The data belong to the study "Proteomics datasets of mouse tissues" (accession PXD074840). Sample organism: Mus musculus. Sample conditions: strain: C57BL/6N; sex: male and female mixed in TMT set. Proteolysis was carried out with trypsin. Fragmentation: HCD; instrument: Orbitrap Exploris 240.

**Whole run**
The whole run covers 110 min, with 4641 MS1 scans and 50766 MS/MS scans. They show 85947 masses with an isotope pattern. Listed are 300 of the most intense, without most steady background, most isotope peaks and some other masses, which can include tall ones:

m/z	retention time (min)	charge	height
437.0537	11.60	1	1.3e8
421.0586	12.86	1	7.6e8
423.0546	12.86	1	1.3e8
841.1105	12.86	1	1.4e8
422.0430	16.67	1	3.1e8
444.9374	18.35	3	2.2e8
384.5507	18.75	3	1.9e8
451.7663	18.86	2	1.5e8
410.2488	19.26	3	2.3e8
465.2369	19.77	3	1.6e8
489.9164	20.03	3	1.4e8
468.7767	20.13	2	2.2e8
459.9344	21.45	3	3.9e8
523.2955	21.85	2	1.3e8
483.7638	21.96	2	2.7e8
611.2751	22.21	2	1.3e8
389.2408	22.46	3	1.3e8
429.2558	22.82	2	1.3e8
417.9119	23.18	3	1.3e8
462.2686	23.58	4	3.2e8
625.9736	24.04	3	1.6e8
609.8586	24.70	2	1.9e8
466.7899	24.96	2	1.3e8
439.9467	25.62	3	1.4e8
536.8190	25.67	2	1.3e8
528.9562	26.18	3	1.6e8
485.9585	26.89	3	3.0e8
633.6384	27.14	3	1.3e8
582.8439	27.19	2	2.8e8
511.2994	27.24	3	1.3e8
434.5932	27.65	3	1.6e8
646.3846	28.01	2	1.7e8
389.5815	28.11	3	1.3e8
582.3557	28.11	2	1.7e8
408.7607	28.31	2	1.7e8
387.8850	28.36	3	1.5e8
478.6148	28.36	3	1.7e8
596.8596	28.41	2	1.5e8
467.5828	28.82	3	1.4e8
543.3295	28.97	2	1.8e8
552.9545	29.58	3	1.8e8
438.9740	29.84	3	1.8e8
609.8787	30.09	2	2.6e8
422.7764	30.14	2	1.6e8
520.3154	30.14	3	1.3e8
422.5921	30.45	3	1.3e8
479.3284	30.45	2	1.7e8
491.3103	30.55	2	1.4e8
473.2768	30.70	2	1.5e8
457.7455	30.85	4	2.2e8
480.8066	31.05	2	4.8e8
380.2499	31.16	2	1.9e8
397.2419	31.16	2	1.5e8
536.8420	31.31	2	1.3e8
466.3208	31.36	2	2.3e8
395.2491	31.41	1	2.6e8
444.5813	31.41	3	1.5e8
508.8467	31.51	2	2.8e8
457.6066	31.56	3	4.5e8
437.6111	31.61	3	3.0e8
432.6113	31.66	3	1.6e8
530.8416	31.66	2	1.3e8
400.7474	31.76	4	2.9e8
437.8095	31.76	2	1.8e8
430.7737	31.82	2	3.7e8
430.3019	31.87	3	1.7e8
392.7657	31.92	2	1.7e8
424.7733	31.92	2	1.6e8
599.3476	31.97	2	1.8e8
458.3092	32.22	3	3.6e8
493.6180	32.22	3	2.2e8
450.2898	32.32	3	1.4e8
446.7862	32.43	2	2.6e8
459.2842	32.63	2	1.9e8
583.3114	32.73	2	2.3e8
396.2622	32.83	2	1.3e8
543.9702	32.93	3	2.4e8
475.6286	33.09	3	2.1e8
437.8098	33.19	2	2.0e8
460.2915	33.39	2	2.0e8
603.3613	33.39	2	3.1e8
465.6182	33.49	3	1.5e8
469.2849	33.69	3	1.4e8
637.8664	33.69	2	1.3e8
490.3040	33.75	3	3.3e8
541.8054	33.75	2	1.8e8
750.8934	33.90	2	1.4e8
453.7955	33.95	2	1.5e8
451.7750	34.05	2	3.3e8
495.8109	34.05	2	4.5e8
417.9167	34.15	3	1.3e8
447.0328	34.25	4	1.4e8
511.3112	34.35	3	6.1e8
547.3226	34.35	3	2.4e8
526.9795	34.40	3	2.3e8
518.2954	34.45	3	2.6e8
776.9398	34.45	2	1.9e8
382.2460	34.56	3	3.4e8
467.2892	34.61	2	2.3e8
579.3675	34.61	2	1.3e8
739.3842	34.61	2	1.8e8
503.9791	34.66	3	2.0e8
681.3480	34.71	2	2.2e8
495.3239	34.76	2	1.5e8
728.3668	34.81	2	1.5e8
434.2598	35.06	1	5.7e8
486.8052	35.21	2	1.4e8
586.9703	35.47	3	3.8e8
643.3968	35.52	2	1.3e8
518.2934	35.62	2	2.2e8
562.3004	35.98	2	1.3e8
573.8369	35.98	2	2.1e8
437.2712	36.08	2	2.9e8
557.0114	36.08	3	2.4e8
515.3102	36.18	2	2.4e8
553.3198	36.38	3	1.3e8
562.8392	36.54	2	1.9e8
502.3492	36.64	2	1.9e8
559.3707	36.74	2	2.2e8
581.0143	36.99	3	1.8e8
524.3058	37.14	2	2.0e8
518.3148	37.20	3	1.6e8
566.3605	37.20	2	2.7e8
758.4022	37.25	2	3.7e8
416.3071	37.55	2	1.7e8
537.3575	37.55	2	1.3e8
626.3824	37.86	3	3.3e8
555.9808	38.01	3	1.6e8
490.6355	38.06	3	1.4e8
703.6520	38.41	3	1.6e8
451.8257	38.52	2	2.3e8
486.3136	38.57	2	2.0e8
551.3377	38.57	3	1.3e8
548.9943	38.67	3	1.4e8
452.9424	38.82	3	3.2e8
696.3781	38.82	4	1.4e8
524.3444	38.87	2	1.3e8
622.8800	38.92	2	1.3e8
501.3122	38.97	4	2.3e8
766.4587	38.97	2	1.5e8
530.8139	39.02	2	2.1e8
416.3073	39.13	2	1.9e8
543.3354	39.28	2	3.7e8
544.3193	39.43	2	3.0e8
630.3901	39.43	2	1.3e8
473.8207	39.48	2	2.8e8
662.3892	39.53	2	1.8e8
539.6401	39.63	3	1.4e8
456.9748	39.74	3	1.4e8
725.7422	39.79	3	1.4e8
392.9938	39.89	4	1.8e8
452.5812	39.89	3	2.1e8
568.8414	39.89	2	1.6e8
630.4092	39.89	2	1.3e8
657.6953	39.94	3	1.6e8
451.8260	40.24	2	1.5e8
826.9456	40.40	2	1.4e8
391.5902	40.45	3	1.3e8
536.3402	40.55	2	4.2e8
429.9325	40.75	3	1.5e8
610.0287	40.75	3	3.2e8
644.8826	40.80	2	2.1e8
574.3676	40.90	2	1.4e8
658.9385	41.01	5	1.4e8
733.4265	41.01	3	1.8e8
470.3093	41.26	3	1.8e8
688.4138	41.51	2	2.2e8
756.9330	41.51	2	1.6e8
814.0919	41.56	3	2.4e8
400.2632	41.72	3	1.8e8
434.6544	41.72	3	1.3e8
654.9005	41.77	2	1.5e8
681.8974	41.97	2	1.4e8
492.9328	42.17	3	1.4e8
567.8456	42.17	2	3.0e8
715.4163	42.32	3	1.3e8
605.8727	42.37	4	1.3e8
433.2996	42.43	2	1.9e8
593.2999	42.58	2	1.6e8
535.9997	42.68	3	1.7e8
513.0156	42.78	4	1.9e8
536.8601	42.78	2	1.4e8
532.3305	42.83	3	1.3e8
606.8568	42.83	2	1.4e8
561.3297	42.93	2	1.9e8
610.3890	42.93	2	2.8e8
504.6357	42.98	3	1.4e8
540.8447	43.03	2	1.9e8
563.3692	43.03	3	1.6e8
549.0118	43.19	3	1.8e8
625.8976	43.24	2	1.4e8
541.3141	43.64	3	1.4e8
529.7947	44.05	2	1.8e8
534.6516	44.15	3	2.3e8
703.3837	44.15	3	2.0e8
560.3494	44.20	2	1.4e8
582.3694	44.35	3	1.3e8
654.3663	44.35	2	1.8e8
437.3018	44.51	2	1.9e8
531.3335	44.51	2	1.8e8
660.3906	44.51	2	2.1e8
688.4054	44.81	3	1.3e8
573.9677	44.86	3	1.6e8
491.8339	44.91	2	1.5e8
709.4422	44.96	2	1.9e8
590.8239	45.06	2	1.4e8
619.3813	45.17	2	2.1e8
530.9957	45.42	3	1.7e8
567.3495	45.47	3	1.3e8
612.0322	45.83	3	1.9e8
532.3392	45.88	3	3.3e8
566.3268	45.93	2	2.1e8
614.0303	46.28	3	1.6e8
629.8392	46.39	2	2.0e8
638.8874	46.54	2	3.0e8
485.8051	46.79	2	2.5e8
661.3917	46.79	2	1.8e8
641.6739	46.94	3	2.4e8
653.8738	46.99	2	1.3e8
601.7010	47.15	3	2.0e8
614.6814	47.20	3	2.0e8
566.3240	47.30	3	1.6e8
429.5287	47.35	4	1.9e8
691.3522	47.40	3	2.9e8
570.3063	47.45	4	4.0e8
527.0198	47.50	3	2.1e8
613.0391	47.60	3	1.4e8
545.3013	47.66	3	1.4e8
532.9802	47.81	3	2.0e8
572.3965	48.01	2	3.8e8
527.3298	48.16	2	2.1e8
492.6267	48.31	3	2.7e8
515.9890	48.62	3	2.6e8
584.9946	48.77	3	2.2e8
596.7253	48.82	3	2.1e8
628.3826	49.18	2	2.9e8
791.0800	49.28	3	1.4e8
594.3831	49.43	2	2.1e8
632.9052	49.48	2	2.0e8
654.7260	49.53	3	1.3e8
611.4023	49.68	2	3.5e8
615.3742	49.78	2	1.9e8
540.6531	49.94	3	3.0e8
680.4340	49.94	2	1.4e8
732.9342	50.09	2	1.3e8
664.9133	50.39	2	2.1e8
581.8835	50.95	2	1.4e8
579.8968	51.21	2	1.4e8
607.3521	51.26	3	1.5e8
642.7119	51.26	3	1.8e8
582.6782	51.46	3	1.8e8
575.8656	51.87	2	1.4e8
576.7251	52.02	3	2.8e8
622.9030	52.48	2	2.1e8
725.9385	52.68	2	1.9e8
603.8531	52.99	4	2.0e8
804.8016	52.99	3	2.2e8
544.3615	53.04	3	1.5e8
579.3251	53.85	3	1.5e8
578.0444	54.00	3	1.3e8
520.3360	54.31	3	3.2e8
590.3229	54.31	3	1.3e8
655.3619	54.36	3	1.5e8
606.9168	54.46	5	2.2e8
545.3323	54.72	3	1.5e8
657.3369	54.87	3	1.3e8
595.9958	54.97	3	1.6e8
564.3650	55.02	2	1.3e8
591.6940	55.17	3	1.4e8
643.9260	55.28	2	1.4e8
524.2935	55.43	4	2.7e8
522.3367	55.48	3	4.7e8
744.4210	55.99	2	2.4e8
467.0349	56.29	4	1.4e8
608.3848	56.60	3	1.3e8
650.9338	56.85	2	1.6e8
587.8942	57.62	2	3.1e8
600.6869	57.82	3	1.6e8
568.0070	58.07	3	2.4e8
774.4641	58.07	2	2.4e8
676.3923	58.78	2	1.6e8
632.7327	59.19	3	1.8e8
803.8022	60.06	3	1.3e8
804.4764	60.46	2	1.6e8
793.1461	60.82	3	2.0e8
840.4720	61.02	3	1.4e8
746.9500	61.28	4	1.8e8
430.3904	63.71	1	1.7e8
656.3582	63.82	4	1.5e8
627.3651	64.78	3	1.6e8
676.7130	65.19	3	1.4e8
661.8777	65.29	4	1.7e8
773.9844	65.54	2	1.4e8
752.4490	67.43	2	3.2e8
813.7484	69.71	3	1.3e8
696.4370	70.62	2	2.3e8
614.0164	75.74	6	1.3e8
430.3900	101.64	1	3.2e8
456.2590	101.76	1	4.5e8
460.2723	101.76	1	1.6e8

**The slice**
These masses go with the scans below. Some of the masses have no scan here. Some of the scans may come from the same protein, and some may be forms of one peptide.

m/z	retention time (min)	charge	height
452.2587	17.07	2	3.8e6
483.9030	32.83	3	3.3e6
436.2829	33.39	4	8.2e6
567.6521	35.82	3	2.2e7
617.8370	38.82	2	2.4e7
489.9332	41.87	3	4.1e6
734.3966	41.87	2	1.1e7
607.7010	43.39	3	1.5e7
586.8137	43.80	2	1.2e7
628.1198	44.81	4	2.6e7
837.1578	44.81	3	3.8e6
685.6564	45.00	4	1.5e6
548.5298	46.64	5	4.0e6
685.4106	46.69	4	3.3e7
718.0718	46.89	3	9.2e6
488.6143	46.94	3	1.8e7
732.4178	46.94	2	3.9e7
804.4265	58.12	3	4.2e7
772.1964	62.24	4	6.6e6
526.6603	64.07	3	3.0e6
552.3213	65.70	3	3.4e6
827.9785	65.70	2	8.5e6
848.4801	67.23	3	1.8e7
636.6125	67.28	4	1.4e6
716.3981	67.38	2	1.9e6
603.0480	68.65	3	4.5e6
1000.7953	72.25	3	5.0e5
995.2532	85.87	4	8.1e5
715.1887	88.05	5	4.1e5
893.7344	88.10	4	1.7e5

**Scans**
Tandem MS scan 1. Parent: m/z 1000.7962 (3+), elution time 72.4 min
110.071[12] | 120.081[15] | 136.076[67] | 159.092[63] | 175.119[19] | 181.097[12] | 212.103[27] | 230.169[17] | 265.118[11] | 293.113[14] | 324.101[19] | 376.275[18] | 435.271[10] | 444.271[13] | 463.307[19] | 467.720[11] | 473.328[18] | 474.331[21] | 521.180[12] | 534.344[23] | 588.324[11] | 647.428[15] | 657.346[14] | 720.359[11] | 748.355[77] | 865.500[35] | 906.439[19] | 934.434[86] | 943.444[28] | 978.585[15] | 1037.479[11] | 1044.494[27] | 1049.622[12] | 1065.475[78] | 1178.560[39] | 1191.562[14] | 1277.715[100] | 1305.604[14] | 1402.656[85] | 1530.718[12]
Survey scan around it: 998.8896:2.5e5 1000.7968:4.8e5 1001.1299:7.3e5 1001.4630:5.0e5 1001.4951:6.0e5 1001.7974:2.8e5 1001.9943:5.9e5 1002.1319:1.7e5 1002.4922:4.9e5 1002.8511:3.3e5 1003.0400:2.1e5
Interpreted peaks: 120.081 F immonium; 136.076 Y immonium; 159.092 W immonium; 175.119 y1; 212.103 internal PN; 230.169 whole tag; 265.118 internal YE-CO; 293.113 internal YE; 435.271 y3; 444.271 b2; 588.324 b4; 720.359 a5; 748.355 b5; 906.439 a6; 934.434 b6; 943.444 y7; 1037.479 a7; 1044.494 y8; 1065.475 b7; 1178.560 b8; 1191.562 y9; 1305.604 y10; 1402.656 y11; 1530.718 y12
Candidate sequences:
1. [+229.1629]-VDSGC[+57.0215]WMLYEQPNFTGC[+57.0215]QYFLR (0.99)
From: Gamma-crystallin D (Crygd, P04342)

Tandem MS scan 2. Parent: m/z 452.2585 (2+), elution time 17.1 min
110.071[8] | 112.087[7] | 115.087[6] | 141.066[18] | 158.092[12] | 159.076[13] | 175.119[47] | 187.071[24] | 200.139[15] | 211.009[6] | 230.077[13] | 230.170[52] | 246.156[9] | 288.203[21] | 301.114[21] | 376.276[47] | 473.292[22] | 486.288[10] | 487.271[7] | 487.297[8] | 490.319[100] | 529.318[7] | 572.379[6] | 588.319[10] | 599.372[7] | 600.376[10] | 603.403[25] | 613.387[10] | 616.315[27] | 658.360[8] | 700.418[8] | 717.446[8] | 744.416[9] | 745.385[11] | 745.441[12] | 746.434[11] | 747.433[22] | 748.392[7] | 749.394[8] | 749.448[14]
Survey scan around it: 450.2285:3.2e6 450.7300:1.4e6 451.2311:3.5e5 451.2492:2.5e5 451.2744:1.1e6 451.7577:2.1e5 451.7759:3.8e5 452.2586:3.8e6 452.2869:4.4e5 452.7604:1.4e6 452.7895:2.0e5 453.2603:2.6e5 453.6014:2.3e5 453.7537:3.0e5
Interpreted peaks: 159.076 a2; 187.071 b2; 230.170 whole tag; 301.114 b3; 376.276 y1; 603.403 y4; 700.418 y5-NH3; 717.446 y5
Candidate sequences:
1. [+42.0106]-GSNGLGK[+229.1629] (0.85)
2. [+42.0106]-GSNLGGK[+229.1629] (0.05)
The order of two neighbouring residues is in doubt.
From: MKIAA0846 protein (Rasgrp3, Q69ZX7)

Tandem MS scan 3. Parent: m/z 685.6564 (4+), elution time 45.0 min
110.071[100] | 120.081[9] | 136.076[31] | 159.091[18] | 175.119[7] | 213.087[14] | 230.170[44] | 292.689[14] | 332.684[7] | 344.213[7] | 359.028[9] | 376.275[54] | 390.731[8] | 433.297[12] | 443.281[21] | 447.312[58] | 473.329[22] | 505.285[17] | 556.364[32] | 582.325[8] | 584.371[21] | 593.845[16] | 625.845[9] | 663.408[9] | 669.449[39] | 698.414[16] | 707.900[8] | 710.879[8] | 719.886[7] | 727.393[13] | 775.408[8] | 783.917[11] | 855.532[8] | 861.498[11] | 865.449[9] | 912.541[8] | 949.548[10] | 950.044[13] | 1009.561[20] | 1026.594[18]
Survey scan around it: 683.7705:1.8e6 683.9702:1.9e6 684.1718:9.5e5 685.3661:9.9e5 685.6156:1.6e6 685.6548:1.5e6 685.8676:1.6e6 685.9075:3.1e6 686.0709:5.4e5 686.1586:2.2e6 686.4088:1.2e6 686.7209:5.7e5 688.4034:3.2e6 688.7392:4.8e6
Interpreted peaks: 136.076 Y immonium; 230.170 whole tag; 344.213 b1; 376.275 y1; 593.845 b6^2+; 663.408 y7^2+; 707.900 b8^2+
Candidate sequences:
1. [+229.1629]-NK[+229.1629]QELDIN[+0.9840]NITTYK[+229.1629]K[+229.1629] (0.50)
From: Calbindin (Calb1, P12658), if the peptide is right

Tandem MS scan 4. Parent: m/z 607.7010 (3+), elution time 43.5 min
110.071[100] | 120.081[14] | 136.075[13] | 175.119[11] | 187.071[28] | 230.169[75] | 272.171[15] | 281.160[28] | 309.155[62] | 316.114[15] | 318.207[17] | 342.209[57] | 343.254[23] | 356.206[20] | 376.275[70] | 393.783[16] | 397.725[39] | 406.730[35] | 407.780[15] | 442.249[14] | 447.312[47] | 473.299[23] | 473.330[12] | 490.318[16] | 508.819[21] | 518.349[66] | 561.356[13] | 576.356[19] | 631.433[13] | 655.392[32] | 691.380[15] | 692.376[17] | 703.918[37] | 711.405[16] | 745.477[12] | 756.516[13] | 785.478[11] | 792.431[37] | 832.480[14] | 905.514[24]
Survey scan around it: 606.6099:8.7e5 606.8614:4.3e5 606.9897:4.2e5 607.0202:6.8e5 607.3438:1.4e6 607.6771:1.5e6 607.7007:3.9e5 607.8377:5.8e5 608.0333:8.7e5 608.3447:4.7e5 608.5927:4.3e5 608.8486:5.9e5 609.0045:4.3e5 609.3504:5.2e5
Interpreted peaks: 230.169 whole tag; 376.275 y1; 407.780 b3^2+; 473.299 b4^2+; 490.318 y3; 508.819 b5^2+; 692.376 y5
Candidate sequences:
1. [+229.1629]-K[+229.1629]NIMALSDGGK[+229.1629] (0.90)
From: Calbindin (Calb1, P12658)

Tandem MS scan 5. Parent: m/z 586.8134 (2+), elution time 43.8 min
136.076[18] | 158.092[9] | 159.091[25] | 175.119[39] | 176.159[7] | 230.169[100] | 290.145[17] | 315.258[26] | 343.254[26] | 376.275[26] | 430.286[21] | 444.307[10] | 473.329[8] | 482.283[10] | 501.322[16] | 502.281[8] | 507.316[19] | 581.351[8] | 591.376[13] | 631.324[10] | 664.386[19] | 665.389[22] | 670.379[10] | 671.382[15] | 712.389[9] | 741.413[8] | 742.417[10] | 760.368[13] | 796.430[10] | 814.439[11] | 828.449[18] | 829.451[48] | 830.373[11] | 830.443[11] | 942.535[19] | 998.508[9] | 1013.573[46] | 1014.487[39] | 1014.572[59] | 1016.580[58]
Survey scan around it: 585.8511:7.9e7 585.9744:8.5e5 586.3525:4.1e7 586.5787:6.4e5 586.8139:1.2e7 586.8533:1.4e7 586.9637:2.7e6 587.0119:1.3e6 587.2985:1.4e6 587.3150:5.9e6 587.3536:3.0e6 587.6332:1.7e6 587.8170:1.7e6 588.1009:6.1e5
Interpreted peaks: 136.076 Y immonium; 158.092 y1-NH3; 175.119 y1; 230.169 whole tag; 290.145 y2; 315.258 a1; 343.254 b1; 444.307 b2; 591.376 b3; 830.373 y6; 998.508 b6
Candidate sequences:
1. [+229.1629]-ITFYEDR (0.99)
From: Gamma-crystallin D (Crygd, P04342) (or a close relative)
Further peaks fit a co-eluting peptide: [+229.1629]-NSAEETWMVIHGR (3+), giving 482.283 y4; 502.281 b3; 581.351 y5; 631.324 b4; 760.368 b5

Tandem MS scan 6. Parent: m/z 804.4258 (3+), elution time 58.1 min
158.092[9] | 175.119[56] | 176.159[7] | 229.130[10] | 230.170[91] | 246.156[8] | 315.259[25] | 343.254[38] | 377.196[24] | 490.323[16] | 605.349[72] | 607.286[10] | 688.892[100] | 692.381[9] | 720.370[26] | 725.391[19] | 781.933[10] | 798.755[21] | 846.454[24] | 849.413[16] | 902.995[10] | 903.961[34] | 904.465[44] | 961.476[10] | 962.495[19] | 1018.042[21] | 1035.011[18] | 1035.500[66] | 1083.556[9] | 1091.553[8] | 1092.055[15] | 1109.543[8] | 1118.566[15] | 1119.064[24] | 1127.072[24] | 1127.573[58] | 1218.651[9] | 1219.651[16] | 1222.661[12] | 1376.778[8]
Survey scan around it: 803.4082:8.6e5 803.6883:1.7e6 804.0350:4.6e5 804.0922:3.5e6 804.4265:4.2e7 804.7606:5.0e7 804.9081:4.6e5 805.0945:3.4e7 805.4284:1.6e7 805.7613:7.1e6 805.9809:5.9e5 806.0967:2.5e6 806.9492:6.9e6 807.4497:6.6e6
Interpreted peaks: 158.092 y1-NH3; 175.119 y1; 229.130 y2-NH3; 230.170 whole tag; 246.156 y2; 315.259 a1; 343.254 b1; 377.196 y3; 490.323 b2; 605.349 b3; 607.286 y5; 688.892 y10^2+; 692.381 b4; 720.370 y6; 725.391 b9^2+; 781.933 b10^2+; 798.755 parent-NH3^3+; 846.454 b11^2+; 849.413 y7; 902.995 b12^2+; 903.961 y14^2+; 904.465 y14^2+ iso1; 961.476 y15^2+; 962.495 y8; 1018.042 b14^2+; 1035.011 y16^2+; 1035.500 b7; 1083.556 b15^2+; 1376.778 y10
Candidate sequences:
1. [+229.1629]-LFDSNNDGK[+229.1629]LELTEMAR (0.99)
From: Calbindin (Calb1, P12658)

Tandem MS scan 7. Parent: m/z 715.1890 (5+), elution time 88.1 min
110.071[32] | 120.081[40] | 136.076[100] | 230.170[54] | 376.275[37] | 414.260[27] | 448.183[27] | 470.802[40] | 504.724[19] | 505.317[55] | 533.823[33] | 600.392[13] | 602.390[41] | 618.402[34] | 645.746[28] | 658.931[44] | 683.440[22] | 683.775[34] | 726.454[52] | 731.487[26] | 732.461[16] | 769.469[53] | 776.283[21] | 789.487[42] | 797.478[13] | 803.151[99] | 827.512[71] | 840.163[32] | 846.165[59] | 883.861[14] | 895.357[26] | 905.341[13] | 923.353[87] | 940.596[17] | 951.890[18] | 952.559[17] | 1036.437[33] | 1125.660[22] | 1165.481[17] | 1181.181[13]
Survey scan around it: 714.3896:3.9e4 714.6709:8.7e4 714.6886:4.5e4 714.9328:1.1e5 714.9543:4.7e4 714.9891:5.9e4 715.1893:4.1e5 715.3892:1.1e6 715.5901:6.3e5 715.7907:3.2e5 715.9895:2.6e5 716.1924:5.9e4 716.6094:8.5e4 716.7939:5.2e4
Interpreted peaks: 110.071 H immonium; 120.081 F immonium; 136.076 Y immonium; 230.170 whole tag; 376.275 y1; 505.317 y2; 600.392 y3-H2O; 602.390 y6^2+; 618.402 y3; 645.746 y10^3+; 658.931 y7^2+; 683.440 y11^3+; 683.775 y11^3+ iso1; 726.454 y12^3+; 731.487 y4; 732.461 y8^2+; 769.469 y13^3+; 776.283 b7; 789.487 y9^2+; 803.151 y14^3+; 846.165 y15^3+; 883.861 y16^3+; 895.357 a8; 905.341 b8-H2O; 923.353 b8; 951.890 y18^3+; 1036.437 b9; 1165.481 b10
Candidate sequences:
1. YDTDHSGFIETEELK[+229.1629]NFLK[+229.1629]DLLEK[+229.1629] (0.99)
From: Calbindin (Calb1, P12658)

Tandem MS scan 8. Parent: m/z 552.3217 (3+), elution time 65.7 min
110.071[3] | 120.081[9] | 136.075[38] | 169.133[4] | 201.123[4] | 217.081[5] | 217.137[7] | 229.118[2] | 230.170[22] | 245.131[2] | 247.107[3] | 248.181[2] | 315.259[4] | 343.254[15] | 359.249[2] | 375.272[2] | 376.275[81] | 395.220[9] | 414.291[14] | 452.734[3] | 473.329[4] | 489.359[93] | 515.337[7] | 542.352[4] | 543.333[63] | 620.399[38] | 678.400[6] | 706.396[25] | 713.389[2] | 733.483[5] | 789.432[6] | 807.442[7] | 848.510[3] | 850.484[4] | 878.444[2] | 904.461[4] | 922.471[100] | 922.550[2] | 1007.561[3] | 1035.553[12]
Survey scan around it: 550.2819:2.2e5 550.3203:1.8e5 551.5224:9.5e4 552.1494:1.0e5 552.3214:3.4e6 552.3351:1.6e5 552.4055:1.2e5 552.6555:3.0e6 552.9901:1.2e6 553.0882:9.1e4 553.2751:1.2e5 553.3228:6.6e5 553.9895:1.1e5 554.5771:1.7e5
Interpreted peaks: 136.075 Y immonium; 201.123 internal DL-CO; 217.081 internal TD; 217.137 internal LM-CO; 229.118 internal DL; 230.170 whole tag; 245.131 internal LM; 315.259 a1; 343.254 b1; 359.249 y1-NH3; 376.275 y1; 414.291 b2; 489.359 y2; 515.337 a3; 543.333 b3; 620.399 y3; 678.400 a4; 706.396 b4; 733.483 y4; 789.432 b5-H2O; 807.442 b5; 848.510 y5; 904.461 b6-H2O; 922.471 b6; 1007.561 a7; 1035.553 b7
Candidate sequences:
1. [+229.1629]-LAEYTDLMLK[+229.1629] (0.99)
From: Calbindin (Calb1, P12658)

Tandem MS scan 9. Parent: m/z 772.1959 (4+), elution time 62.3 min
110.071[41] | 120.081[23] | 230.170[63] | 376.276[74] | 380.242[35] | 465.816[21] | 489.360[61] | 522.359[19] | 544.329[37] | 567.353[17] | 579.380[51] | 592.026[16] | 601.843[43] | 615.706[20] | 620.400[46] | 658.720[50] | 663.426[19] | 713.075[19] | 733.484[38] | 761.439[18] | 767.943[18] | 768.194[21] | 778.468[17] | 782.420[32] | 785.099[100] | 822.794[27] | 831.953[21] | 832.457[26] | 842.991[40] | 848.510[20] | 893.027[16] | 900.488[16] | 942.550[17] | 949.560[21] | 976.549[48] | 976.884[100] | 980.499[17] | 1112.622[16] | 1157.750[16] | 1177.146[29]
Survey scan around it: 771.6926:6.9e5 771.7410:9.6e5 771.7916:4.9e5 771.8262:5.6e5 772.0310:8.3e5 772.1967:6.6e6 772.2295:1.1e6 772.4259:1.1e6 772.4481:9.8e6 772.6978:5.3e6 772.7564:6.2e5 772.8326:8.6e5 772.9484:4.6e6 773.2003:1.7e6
Against scan 8, this peptide measures about 1430.81 Da heavier. Recurring here: scan 8's y1, y2, y3, y4 and y5.
Interpreted peaks: 230.170 whole tag; 376.276 y1; 489.360 y2; 544.329 b6^2+; 592.026 b10^3+; 601.843 b7^2+; 615.706 b11^3+; 620.400 y3; 658.720 b12^3+; 713.075 b13^3+; 733.484 y4; 767.943 parent-NH3^4+; 768.194 parent-NH3^4+ iso1; 785.099 b15^3+; 822.794 b16^3+; 848.510 y5; 942.550 y12^2+; 949.560 y6; 1112.622 y7; 1177.146 b15^2+
Candidate sequences:
1. [+229.1629]-ANK[+229.1629]TVDDTK[+229.1629]LAEYTDLMLK[+229.1629] (0.99)
From: Calbindin (Calb1, P12658)

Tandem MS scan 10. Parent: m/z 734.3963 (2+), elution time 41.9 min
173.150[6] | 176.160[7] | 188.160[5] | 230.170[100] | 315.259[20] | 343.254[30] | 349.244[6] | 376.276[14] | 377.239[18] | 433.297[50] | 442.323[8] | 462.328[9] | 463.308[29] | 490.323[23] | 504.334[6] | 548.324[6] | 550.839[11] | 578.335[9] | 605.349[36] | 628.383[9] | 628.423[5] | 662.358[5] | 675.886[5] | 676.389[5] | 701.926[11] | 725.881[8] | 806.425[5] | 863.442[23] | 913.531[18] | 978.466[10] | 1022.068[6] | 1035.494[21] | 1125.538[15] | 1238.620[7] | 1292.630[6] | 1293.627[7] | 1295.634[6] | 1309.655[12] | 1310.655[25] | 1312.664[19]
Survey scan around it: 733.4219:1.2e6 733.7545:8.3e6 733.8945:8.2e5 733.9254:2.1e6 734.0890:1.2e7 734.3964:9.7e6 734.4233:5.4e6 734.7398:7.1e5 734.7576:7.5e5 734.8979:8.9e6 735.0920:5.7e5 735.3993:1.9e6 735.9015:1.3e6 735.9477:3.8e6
Relative to scan 6, the neutral mass is about 943.48 Da lighter. The peaks in common include that scan's b1, b2, b3 and b7. Moved by the same mass: scan 6's y10 to 433.297 (y2 here).
Interpreted peaks: 230.170 whole tag; 315.259 a1; 343.254 b1; 376.276 y1; 433.297 y2; 462.328 a2; 490.323 b2; 548.324 y3; 605.349 b3; 725.881 parent-NH3^2+; 806.425 b5; 863.442 y6; 978.466 y7; 1035.494 b7; 1125.538 y8
Candidate sequences:
1. [+229.1629]-LFDSNNDGK[+229.1629] (0.99)
From: Calbindin (Calb1, P12658)

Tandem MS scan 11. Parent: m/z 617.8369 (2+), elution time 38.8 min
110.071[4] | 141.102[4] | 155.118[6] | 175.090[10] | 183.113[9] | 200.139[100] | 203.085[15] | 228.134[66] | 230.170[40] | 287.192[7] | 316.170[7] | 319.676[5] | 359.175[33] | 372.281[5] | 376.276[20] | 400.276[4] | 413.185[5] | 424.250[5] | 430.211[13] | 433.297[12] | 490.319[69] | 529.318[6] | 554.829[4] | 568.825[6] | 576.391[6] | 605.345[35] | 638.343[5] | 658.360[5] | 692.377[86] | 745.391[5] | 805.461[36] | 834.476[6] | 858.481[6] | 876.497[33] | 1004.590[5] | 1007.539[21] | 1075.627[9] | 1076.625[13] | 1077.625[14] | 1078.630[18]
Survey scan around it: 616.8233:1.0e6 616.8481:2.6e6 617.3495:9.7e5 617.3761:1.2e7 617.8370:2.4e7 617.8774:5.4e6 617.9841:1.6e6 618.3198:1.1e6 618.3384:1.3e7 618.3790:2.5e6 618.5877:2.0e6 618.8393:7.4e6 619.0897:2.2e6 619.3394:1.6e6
Against scan 4, this peptide measures about 586.42 Da lighter. Recurring here: that scan's y1, y3 and y5.
Interpreted peaks: 175.090 internal MA-CO; 200.139 a2; 203.085 internal MA; 228.134 b2; 230.170 whole tag; 316.170 internal IMA; 359.175 b3; 376.276 y1; 413.185 b4-NH3; 430.211 b4; 433.297 y2; 490.319 y3; 605.345 y4; 692.377 y5; 805.461 y6; 858.481 y7-H2O; 876.497 y7; 1007.539 y8
Candidate sequences:
1. NIMALSDGGK[+229.1629] (0.99)
From: Calbindin (Calb1, P12658)

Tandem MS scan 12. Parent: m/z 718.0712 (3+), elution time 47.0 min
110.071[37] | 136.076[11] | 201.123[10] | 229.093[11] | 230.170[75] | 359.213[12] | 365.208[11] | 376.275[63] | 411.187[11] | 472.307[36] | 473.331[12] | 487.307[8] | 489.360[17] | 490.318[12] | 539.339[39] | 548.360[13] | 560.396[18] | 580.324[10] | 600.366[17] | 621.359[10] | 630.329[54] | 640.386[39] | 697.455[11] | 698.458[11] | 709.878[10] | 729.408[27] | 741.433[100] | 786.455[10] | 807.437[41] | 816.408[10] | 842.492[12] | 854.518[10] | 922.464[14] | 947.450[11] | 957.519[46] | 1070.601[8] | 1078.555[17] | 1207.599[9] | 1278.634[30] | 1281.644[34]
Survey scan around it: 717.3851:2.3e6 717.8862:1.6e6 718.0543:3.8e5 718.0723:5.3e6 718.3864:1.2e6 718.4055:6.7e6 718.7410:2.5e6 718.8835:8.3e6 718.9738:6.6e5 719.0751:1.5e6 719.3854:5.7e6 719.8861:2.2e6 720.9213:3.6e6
Interpreted peaks: 136.076 Y immonium; 229.093 internal NN; 230.170 whole tag; 365.208 b4^2+; 376.275 y1; 472.307 b2; 539.339 y2; 600.366 b3; 640.386 y3; 729.408 b4; 741.433 y4; 807.437 b12^2+; 842.492 b5; 854.518 y5; 957.519 b6; 1070.601 b7
Candidate sequences:
1. NK[+229.1629]QELDINNITTYK[+229.1629] (0.99)
From: Calbindin (Calb1, P12658)

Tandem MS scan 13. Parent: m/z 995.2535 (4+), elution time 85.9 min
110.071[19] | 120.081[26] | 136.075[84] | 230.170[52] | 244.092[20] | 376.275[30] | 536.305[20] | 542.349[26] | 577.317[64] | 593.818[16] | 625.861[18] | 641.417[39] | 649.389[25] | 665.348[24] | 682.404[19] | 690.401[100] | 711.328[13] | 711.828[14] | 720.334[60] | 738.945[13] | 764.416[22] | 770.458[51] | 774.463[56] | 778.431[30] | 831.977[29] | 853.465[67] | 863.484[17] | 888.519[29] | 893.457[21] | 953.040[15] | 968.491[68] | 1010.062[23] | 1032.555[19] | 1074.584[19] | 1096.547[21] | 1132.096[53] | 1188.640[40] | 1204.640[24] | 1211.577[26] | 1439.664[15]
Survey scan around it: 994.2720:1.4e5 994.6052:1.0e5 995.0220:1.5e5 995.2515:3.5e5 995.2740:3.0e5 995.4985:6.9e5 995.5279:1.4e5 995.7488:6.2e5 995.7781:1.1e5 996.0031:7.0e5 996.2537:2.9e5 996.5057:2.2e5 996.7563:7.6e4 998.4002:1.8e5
Interpreted peaks: 120.081 F immonium; 136.075 Y immonium; 230.170 whole tag; 244.092 internal DQ; 376.275 y1; 577.317 b3; 625.861 y6^2+; 665.348 y3; 682.404 y7^2+; 690.401 b4; 738.945 y8^2+; 774.463 y9^2+; 778.431 y4; 831.977 y10^2+; 853.465 b5; 888.519 y11^2+; 893.457 y5; 953.040 y12^2+; 968.491 b6; 1010.062 y13^2+; 1074.584 y14^2+; 1096.547 b7; 1132.096 y15^2+; 1188.640 y16^2+; 1211.577 b8; 1439.664 b11
Candidate sequences:
1. [+229.1629]-AFELYDQDGNGYIDENELDALLK[+229.1629]DLC[+57.0215]EK[+229.1629] (0.98)
From: Calbindin (Calb1, P12658)
Further peaks fit a co-eluting peptide: [+229.1629]-QALVEFDTAIQEILVTHWHSDHSGGIVDIC[+57.0215]K[+229.1629] (4+), giving 536.305 y2; 542.349 b3; 641.417 b4; 649.389 y3; 764.416 y4; 770.458 b5; 863.484 y5; 1032.555 b7; 1204.640 b9

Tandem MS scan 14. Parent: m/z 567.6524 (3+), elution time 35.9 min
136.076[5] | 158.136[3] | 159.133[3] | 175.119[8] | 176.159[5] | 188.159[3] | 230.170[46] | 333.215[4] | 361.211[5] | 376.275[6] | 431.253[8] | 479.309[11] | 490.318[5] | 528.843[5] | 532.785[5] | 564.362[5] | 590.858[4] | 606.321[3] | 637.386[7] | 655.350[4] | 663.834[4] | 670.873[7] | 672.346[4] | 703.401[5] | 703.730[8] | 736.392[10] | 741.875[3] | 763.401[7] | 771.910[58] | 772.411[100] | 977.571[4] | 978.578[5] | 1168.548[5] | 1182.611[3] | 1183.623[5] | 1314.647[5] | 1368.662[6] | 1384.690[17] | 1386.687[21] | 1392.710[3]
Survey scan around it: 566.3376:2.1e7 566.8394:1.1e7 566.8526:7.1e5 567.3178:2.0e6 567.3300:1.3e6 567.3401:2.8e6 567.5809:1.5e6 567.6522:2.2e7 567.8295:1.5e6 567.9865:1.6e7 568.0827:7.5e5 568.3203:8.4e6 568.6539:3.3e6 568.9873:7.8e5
Interpreted peaks: 230.170 whole tag; 333.215 a1; 361.211 b1; 376.275 y1; 490.318 y2; 532.785 b5^2+; 590.858 y6^2+; 606.321 b6^2+; 637.386 y3; 670.873 y7^2+
Candidate sequences:
1. [+229.1629]-MC[+57.0215]GK[+229.1629]EFNK[+229.1629] (0.90)
From: Calbindin (Calb1, P12658)

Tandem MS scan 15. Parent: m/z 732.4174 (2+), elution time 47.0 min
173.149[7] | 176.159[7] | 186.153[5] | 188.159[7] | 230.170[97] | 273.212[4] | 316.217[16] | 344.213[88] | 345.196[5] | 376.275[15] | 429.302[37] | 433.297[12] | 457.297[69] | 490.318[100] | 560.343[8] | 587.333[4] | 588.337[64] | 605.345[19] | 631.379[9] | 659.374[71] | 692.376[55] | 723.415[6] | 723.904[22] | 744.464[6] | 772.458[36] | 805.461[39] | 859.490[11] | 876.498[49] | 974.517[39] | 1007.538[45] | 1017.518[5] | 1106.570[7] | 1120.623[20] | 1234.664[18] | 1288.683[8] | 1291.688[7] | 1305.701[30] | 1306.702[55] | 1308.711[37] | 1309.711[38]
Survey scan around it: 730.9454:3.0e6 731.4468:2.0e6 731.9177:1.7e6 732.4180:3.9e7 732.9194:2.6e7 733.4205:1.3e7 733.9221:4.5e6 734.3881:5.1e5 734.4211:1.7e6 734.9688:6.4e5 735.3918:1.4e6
Against scan 11, this peptide measures about 229.16 Da heavier. The peaks in common include scan 11's y1, y2, y3, y4, y5, y6, y7 and y8. Shifted by that mass: that scan's b2 to 457.297, b3 to 588.337, b4 to 659.374.
Interpreted peaks: 230.170 whole tag; 316.217 a1; 344.213 b1; 376.275 y1; 429.302 a2; 433.297 y2; 457.297 b2; 490.318 y3; 560.343 a3; 587.333 y4-H2O; 588.337 b3; 605.345 y4; 631.379 a4; 659.374 b4; 692.376 y5; 723.415 parent-H2O^2+; 723.904 parent-NH3^2+; 744.464 a5; 772.458 b5; 805.461 y6; 859.490 b6; 876.498 y7; 974.517 b7; 1007.538 y8; 1120.623 y9
Candidate sequences:
1. [+229.1629]-NIMALSDGGK[+229.1629] (0.99)
From: Calbindin (Calb1, P12658)

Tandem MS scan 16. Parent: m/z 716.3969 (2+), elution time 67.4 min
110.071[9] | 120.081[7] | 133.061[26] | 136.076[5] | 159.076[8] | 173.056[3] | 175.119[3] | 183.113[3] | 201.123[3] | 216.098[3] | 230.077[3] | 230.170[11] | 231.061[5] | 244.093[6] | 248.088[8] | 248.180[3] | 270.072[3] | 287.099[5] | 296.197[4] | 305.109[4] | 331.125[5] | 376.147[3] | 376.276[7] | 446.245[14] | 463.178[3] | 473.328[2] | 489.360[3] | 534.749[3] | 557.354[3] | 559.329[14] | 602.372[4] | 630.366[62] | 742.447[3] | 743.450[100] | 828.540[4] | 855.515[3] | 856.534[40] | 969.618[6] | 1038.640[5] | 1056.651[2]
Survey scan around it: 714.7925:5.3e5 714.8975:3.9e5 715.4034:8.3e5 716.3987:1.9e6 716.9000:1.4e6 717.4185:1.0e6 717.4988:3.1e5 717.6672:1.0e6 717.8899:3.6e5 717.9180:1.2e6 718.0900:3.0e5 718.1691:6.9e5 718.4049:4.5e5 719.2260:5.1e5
Interpreted peaks: 133.061 y1; 159.076 internal SA; 173.056 internal GD; 183.113 internal LS-H2O; 201.123 internal LS; 216.098 internal SAG; 230.077 y2-H2O; 230.170 whole tag; 231.061 y2-NH3; 244.093 internal AGD; 248.088 y2; 287.099 y3-H2O; 305.109 y3; 331.125 internal SAGD; 376.147 y4; 446.245 b2; 463.178 y5; 559.329 b3; 602.372 a4; 630.366 b4; 743.450 b5; 828.540 a6; 856.534 b6; 969.618 b7; 1038.640 b8-H2O; 1056.651 b8
Candidate sequences:
1. [+229.1629]-TDLALILSAGDN (0.99)
From: Calbindin (Calb1, P12658)

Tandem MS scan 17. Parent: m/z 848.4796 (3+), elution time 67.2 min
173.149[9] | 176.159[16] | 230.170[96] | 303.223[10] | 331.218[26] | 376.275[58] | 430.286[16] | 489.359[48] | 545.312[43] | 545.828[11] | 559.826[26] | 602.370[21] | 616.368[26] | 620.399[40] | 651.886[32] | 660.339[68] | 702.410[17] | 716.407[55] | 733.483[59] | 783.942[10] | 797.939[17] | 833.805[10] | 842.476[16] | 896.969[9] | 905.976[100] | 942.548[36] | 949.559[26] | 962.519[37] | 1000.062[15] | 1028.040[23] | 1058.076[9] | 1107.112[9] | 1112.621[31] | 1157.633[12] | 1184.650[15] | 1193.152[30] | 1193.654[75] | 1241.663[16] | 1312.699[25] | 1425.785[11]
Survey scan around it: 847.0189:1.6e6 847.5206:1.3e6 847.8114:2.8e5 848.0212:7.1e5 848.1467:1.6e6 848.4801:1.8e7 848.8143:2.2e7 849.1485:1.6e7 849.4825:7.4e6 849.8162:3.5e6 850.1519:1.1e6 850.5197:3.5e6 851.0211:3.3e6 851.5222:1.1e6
Relative to scan 9, the neutral mass is about 542.34 Da lighter. Recurring here: scan 9's y1, y2, y3, y4, y6, y7 and y12^2+. Shifted by that mass, divided by the ion's charge: scan 9's b15^2+ to 905.976 (b12^2+ here).
Interpreted peaks: 230.170 whole tag; 303.223 a1; 331.218 b1; 376.275 y1; 430.286 b2; 489.359 y2; 545.312 b3; 559.826 b6^2+; 616.368 b7^2+; 620.399 y3; 651.886 b8^2+; 660.339 b4; 716.407 b9^2+; 733.483 y4; 797.939 b10^2+; 842.476 parent-H2O^3+; 896.969 b12-H2O^2+; 905.976 b12^2+; 942.548 y12^2+; 949.559 y6; 962.519 b13^2+; 1000.062 y13^2+; 1028.040 b14^2+; 1107.112 y15^2+; 1112.621 y7; 1241.663 y8; 1312.699 y9; 1425.785 y10
Candidate sequences:
1. [+229.1629]-TVDDTK[+229.1629]LAEYTDLMLK[+229.1629] (0.99)
From: Calbindin (Calb1, P12658)

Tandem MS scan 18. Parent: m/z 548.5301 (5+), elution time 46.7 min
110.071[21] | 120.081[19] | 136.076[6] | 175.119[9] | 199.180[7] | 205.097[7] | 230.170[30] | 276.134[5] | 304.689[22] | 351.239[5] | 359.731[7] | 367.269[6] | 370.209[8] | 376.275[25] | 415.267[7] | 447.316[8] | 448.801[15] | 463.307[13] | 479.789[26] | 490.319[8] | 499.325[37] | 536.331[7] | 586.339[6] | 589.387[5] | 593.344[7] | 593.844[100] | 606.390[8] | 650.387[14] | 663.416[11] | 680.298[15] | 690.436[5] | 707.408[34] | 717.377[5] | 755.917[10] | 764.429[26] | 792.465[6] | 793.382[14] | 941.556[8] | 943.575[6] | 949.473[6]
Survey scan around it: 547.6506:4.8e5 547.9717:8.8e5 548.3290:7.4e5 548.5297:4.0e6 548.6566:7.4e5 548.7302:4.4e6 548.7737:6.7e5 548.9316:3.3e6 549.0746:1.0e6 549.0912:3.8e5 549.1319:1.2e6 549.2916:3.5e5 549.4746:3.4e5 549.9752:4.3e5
Interpreted peaks: 136.076 Y immonium; 230.170 whole tag; 351.239 b2^2+; 367.269 y2^2+; 376.275 y1; 415.267 b3^2+; 448.801 y3^2+; 479.789 b4^2+; 490.319 y4-H2O^2+; 499.325 y4^2+; 536.331 b5^2+; 593.844 b6^2+; 606.390 y6^2+; 650.387 b7^2+; 663.416 y7^2+; 707.408 b8^2+; 755.917 b9-NH3^2+; 764.429 b9^2+
Candidate sequences:
1. [+229.1629]-NK[+229.1629]QELDINNITTYK[+229.1629]K[+229.1629] (0.99)
From: Calbindin (Calb1, P12658)

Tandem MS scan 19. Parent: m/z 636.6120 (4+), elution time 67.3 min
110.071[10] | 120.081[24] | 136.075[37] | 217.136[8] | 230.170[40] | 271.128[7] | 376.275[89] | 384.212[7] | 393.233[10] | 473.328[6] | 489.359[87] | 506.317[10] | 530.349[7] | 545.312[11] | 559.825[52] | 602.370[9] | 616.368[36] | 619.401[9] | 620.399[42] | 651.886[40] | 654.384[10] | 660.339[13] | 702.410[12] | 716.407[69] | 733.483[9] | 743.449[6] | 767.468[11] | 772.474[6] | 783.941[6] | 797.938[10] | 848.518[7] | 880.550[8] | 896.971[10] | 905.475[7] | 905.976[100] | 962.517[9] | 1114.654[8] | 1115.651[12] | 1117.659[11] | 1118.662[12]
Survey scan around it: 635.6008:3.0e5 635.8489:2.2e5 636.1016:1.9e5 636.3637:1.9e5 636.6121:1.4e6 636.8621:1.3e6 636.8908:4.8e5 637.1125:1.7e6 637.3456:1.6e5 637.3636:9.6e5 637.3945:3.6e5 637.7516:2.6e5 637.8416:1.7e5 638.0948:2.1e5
The same neutral mass as scan 17, at another charge and at about the same time. The peaks in common include scan 17's b9^2+, b10^2+, b12^2+, b13^2+, y1, y2, y3 and y4.
Interpreted peaks: 136.075 Y immonium; 230.170 whole tag; 376.275 y1; 489.359 y2; 545.312 b3; 559.825 b6^2+; 616.368 b7^2+; 620.399 y3; 651.886 b8^2+; 660.339 b4; 716.407 b9^2+; 733.483 y4; 797.938 b10^2+; 896.971 b12-H2O^2+; 905.976 b12^2+; 962.517 b13^2+
Candidate sequences:
1. [+229.1629]-TVDDTK[+229.1629]LAEYTDLMLK[+229.1629] (0.99)
From: Calbindin (Calb1, P12658)

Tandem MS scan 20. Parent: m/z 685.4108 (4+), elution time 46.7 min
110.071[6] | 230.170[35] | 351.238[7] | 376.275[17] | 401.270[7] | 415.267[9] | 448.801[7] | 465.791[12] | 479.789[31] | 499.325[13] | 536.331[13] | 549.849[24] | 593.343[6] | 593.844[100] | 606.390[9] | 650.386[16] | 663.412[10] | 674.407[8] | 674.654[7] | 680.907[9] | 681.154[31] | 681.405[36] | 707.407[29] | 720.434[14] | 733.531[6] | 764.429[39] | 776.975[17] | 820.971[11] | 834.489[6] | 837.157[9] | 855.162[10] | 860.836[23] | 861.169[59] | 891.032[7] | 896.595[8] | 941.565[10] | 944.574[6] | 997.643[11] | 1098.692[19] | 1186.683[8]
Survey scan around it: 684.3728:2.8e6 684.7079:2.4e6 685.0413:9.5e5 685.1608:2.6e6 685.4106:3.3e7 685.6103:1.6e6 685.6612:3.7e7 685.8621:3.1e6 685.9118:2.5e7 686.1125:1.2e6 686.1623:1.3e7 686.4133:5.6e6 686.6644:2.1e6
Same neutral mass as scan 18, in a different charge state and at about the same time. Shared peaks include that scan's b7^2+, b8^2+, b9^2+, y1, y3^2+, y4^2+, y6^2+ and y7^2+.
Interpreted peaks: 230.170 whole tag; 351.238 b2^2+; 376.275 y1; 415.267 b3^2+; 448.801 y3^2+; 479.789 b4^2+; 499.325 y4^2+; 536.331 b5^2+; 549.849 y5^2+; 593.844 b6^2+; 606.390 y6^2+; 650.386 b7^2+; 663.412 y7^2+; 680.907 parent-H2O^4+; 681.154 parent-NH3^4+; 681.405 parent-NH3^4+ iso1; 707.407 b8^2+; 720.434 y8^2+; 733.531 y2; 764.429 b9^2+; 776.975 y9^2+; 820.971 b10^2+; 834.489 y10^2+; 891.032 y11^2+; 896.595 y3; 997.643 y4; 1098.692 y5; 1186.683 b6
Candidate sequences:
1. [+229.1629]-NK[+229.1629]QELDINNITTYK[+229.1629]K[+229.1629] (0.99)
From: Calbindin (Calb1, P12658)

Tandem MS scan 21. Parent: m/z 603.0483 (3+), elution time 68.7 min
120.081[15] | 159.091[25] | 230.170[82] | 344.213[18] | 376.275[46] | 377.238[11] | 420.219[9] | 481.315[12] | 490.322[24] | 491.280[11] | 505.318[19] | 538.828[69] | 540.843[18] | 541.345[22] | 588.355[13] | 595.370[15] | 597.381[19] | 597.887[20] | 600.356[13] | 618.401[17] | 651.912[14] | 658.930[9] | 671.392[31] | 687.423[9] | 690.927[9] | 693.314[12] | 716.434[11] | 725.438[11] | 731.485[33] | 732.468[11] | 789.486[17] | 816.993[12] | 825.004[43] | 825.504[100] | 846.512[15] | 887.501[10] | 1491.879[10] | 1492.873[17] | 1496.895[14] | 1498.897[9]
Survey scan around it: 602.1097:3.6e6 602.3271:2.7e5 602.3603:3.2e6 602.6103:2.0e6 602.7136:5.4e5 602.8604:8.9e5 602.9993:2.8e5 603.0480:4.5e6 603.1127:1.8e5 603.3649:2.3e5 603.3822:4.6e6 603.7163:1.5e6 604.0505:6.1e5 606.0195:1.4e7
Relative to scan 7, this peptide measures about 1764.79 Da lighter. Shared peaks include that scan's y1, y2, y3, y4, y7^2+ and y8^2+.
Interpreted peaks: 120.081 F immonium; 230.170 whole tag; 344.213 b1; 376.275 y1; 481.315 b4^2+; 491.280 b2; 505.318 y2; 538.828 b5^2+; 595.370 b6^2+; 618.401 y3; 651.912 b7^2+; 658.930 y7^2+; 716.434 b8^2+; 731.485 y4; 732.468 y8^2+; 846.512 y5
Candidate sequences:
1. [+229.1629]-NFLK[+229.1629]DLLEK[+229.1629] (0.99)
From: Calbindin (Calb1, P12658)

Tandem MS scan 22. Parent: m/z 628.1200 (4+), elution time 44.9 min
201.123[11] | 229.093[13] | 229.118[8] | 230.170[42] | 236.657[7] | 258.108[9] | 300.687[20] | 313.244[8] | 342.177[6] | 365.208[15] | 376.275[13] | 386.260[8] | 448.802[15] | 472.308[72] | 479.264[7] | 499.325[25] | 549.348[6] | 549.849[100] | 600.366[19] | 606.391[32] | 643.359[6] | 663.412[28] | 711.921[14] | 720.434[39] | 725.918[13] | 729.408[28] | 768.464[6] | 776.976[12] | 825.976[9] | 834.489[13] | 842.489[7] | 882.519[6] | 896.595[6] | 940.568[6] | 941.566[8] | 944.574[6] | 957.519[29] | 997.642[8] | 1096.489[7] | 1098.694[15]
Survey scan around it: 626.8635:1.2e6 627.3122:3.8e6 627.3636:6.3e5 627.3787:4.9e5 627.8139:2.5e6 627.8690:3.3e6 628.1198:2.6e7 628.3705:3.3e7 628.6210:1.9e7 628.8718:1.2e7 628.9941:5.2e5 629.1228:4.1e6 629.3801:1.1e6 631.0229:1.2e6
Compared with scan 20, the neutral mass is about 229.16 Da lighter. Shared peaks include that scan's y4^2+, y5, y5^2+, y6^2+, y7^2+, y8^2+, y9^2+ and y10^2+. Moved by the same mass, divided by the ion's charge: that scan's b2^2+ to 236.657, b3^2+ to 300.687, b4^2+ to 365.208, b6 to 957.519, b6^2+ to 479.264.
Interpreted peaks: 201.123 internal LD-CO; 229.093 internal NN; 229.118 internal LD; 230.170 whole tag; 236.657 b2^2+; 258.108 internal QE; 300.687 b3^2+; 342.177 internal INN; 365.208 b4^2+; 376.275 y1; 448.802 y3^2+; 472.308 b2; 479.264 b6^2+; 499.325 y4^2+; 549.849 y5^2+; 600.366 b3; 606.391 y6^2+; 663.412 y7^2+; 711.921 y8-NH3^2+; 720.434 y8^2+; 729.408 b4; 768.464 y9-NH3^2+; 776.976 y9^2+; 825.976 y10-NH3^2+; 834.489 y10^2+; 842.489 b5; 882.519 y11-NH3^2+; 896.595 y3; 957.519 b6; 997.642 y4; 1098.694 y5
Candidate sequences:
1. NK[+229.1629]QELDINNITTYK[+229.1629]K[+229.1629] (0.99)
From: Calbindin (Calb1, P12658)

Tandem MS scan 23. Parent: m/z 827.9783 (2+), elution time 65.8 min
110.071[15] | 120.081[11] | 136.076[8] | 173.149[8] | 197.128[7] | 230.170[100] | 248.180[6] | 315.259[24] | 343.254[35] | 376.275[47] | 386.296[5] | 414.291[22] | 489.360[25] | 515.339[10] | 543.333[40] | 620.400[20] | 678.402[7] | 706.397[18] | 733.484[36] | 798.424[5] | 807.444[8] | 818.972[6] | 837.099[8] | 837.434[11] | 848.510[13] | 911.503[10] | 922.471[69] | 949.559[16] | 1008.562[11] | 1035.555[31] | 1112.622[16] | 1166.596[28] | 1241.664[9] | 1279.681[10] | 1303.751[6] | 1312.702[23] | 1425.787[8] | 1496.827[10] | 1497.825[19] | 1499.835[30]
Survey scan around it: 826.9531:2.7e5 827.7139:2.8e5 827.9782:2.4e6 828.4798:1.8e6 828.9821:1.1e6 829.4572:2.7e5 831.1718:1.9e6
The same neutral mass as scan 8, in a different charge state and at about the same time. Recurring here: that scan's b5, b6, b7, y1, y2, y3, y4 and y5.
Interpreted peaks: 136.076 Y immonium; 230.170 whole tag; 315.259 a1; 343.254 b1; 376.275 y1; 386.296 a2; 414.291 b2; 489.360 y2; 515.339 a3; 543.333 b3; 620.400 y3; 678.402 a4; 706.397 b4; 733.484 y4; 807.444 b5; 818.972 parent-H2O^2+; 848.510 y5; 922.471 b6; 949.559 y6; 1035.555 b7; 1112.622 y7; 1166.596 b8; 1241.664 y8; 1279.681 b9; 1312.702 y9
Candidate sequences:
1. [+229.1629]-LAEYTDLMLK[+229.1629] (0.99)
From: Calbindin (Calb1, P12658)

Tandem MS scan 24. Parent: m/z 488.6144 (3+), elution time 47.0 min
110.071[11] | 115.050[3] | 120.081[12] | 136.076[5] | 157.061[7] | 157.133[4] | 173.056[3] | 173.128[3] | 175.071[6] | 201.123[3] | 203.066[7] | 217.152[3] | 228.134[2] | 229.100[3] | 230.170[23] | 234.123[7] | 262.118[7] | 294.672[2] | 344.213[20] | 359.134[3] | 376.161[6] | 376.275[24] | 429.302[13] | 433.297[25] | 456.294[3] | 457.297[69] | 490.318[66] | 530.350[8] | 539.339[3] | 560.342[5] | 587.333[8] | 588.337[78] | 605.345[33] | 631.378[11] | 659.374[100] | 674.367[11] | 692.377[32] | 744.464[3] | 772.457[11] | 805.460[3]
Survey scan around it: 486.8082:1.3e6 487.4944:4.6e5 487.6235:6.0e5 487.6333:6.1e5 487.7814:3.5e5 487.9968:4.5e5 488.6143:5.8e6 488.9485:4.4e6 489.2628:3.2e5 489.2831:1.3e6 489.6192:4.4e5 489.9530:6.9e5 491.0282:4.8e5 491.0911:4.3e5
Same neutral mass as scan 15, at another charge and at about the same time. Recurring here: scan 15's b4, b5, y1, y2, y3, y4, y5 and y6.
Interpreted peaks: 115.050 internal GG; 173.056 internal DG; 173.128 internal LS-CO; 175.071 internal SD-CO; 201.123 internal LS; 203.066 internal SD; 217.152 y2^2+; 230.170 whole tag; 344.213 b1; 376.275 y1; 429.302 a2; 433.297 y2; 457.297 b2; 490.318 y3; 560.342 a3; 587.333 y4-H2O; 588.337 b3; 605.345 y4; 631.378 a4; 659.374 b4; 674.367 y5-H2O; 692.377 y5; 744.464 a5; 772.457 b5; 805.460 y6
Candidate sequences:
1. [+229.1629]-NIMALSDGGK[+229.1629] (0.99)
From: Calbindin (Calb1, P12658)

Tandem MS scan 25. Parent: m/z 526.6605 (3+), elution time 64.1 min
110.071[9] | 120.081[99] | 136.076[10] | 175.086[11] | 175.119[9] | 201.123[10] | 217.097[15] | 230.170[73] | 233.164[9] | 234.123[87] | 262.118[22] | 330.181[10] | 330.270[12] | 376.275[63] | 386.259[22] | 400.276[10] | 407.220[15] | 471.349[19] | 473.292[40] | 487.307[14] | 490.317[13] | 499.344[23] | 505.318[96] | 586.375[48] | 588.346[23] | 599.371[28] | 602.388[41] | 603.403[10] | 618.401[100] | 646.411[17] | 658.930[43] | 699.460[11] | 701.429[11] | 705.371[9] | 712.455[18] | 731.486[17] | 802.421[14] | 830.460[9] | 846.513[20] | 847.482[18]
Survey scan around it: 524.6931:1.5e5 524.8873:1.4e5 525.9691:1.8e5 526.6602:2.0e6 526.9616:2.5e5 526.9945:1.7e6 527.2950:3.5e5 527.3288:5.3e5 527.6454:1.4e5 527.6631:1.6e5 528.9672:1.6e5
Against scan 21, this peptide measures about 229.16 Da lighter. Shared peaks include scan 21's y1, y2, y3, y4, y5 and y7^2+. Shifted by that mass: scan 21's b2 to 262.118.
Interpreted peaks: 120.081 F immonium; 230.170 whole tag; 234.123 a2; 262.118 b2; 376.275 y1; 471.349 internal LK[+229.1629]; 473.292 internal K[+229.1629]D; 487.307 y2-H2O; 505.318 y2; 586.375 internal LK[+229.1629]D; 602.388 y6^2+; 618.401 y3; 658.930 y7^2+; 699.460 internal LK[+229.1629]DL; 731.486 y4; 830.460 b5-NH3; 846.513 y5; 847.482 b5
Candidate sequences:
1. NFLK[+229.1629]DLLEK[+229.1629] (0.99)
From: Calbindin (Calb1, P12658)

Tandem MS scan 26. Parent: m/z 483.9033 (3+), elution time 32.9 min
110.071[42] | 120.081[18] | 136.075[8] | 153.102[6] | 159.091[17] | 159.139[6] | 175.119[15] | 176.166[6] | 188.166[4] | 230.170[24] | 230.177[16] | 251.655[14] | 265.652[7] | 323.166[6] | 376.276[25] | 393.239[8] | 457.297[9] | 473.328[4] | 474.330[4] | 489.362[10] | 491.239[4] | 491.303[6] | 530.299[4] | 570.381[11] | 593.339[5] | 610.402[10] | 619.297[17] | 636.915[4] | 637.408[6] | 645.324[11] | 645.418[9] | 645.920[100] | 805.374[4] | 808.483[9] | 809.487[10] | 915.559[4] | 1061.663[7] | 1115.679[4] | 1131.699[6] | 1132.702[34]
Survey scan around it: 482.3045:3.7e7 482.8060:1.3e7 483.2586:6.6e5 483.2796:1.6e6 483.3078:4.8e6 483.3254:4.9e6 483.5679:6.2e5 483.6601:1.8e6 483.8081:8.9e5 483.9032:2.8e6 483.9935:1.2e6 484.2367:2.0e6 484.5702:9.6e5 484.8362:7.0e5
Interpreted peaks: 110.071 H immonium; 136.075 Y immonium; 159.091 W immonium; 175.119 y1; 230.170 whole tag; 265.652 b2^2+; 323.166 b3^2+; 393.239 b1; 491.239 y4; 530.299 b2; 619.297 y6; 645.324 b3; 805.374 y7
Candidate sequences:
1. [+229.1629]-YHDWGAMNAR (0.99)
From: Gamma-crystallin D (Crygd, P04342) (or a close relative)

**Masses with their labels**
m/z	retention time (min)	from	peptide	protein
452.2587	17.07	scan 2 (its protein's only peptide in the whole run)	[+42.0106]-GSNGLGK[+229.1629]	Rasgrp3 (rests on one peptide)
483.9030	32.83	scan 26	[+229.1629]-YHDWGAMNAR	Crygd (or a close relative)
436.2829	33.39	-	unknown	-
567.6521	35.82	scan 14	[+229.1629]-MC[+57.0215]GK[+229.1629]EFNK[+229.1629]	Calb1
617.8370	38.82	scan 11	NIMALSDGGK[+229.1629]	Calb1
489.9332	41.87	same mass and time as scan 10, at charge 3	[+229.1629]-LFDSNNDGK[+229.1629]	Calb1
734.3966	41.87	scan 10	[+229.1629]-LFDSNNDGK[+229.1629]	Calb1
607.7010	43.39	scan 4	[+229.1629]-K[+229.1629]NIMALSDGGK[+229.1629]	Calb1
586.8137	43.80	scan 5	[+229.1629]-ITFYEDR	Crygd (or a close relative)
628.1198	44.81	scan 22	NK[+229.1629]QELDINNITTYK[+229.1629]K[+229.1629]	Calb1
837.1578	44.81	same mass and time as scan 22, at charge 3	NK[+229.1629]QELDINNITTYK[+229.1629]K[+229.1629]	Calb1
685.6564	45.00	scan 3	[+229.1629]-NK[+229.1629]QELDIN[+0.9840]NITTYK[+229.1629]K[+229.1629] (uncertain)	Calb1, if the peptide is right
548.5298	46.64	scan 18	[+229.1629]-NK[+229.1629]QELDINNITTYK[+229.1629]K[+229.1629]	Calb1
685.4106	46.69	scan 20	[+229.1629]-NK[+229.1629]QELDINNITTYK[+229.1629]K[+229.1629]	Calb1
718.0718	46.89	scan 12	NK[+229.1629]QELDINNITTYK[+229.1629]	Calb1
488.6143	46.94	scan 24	[+229.1629]-NIMALSDGGK[+229.1629]	Calb1
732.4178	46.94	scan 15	[+229.1629]-NIMALSDGGK[+229.1629]	Calb1
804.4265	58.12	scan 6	[+229.1629]-LFDSNNDGK[+229.1629]LELTEMAR	Calb1
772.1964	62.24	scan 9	[+229.1629]-ANK[+229.1629]TVDDTK[+229.1629]LAEYTDLMLK[+229.1629]	Calb1
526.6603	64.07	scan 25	NFLK[+229.1629]DLLEK[+229.1629]	Calb1
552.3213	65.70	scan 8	[+229.1629]-LAEYTDLMLK[+229.1629]	Calb1
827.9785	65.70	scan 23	[+229.1629]-LAEYTDLMLK[+229.1629]	Calb1
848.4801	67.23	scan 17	[+229.1629]-TVDDTK[+229.1629]LAEYTDLMLK[+229.1629]	Calb1
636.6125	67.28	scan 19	[+229.1629]-TVDDTK[+229.1629]LAEYTDLMLK[+229.1629]	Calb1
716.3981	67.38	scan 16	[+229.1629]-TDLALILSAGDN	Calb1
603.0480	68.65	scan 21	[+229.1629]-NFLK[+229.1629]DLLEK[+229.1629]	Calb1
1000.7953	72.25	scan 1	[+229.1629]-VDSGC[+57.0215]WMLYEQPNFTGC[+57.0215]QYFLR	Crygd
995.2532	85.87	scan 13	[+229.1629]-AFELYDQDGNGYIDENELDALLK[+229.1629]DLC[+57.0215]EK[+229.1629]	Calb1
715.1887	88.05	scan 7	YDTDHSGFIETEELK[+229.1629]NFLK[+229.1629]DLLEK[+229.1629]	Calb1
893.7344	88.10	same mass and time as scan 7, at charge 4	YDTDHSGFIETEELK[+229.1629]NFLK[+229.1629]DLLEK[+229.1629]	Calb1

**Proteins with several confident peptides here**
- Scans 1, 5 and 26: 3 peptides of Gamma-crystallin D (Crygd, P04342). These scans cover residues 4-10, 38-59 and 154-163 of its 174 residues. 2 of the peptides could also come from a close relative.
- Scans 4, 6, 7, 8, 9, 10, 11, 12, 13, 14, 15, 16, 17, 18, 19, 20, 21, 22, 23, 24 and 25: 14 peptides of Calbindin (Calb1, P12658). These scans cover residues 110-169, 186-246 and 250-261 of its 261 residues. Scan 3 may belong here too.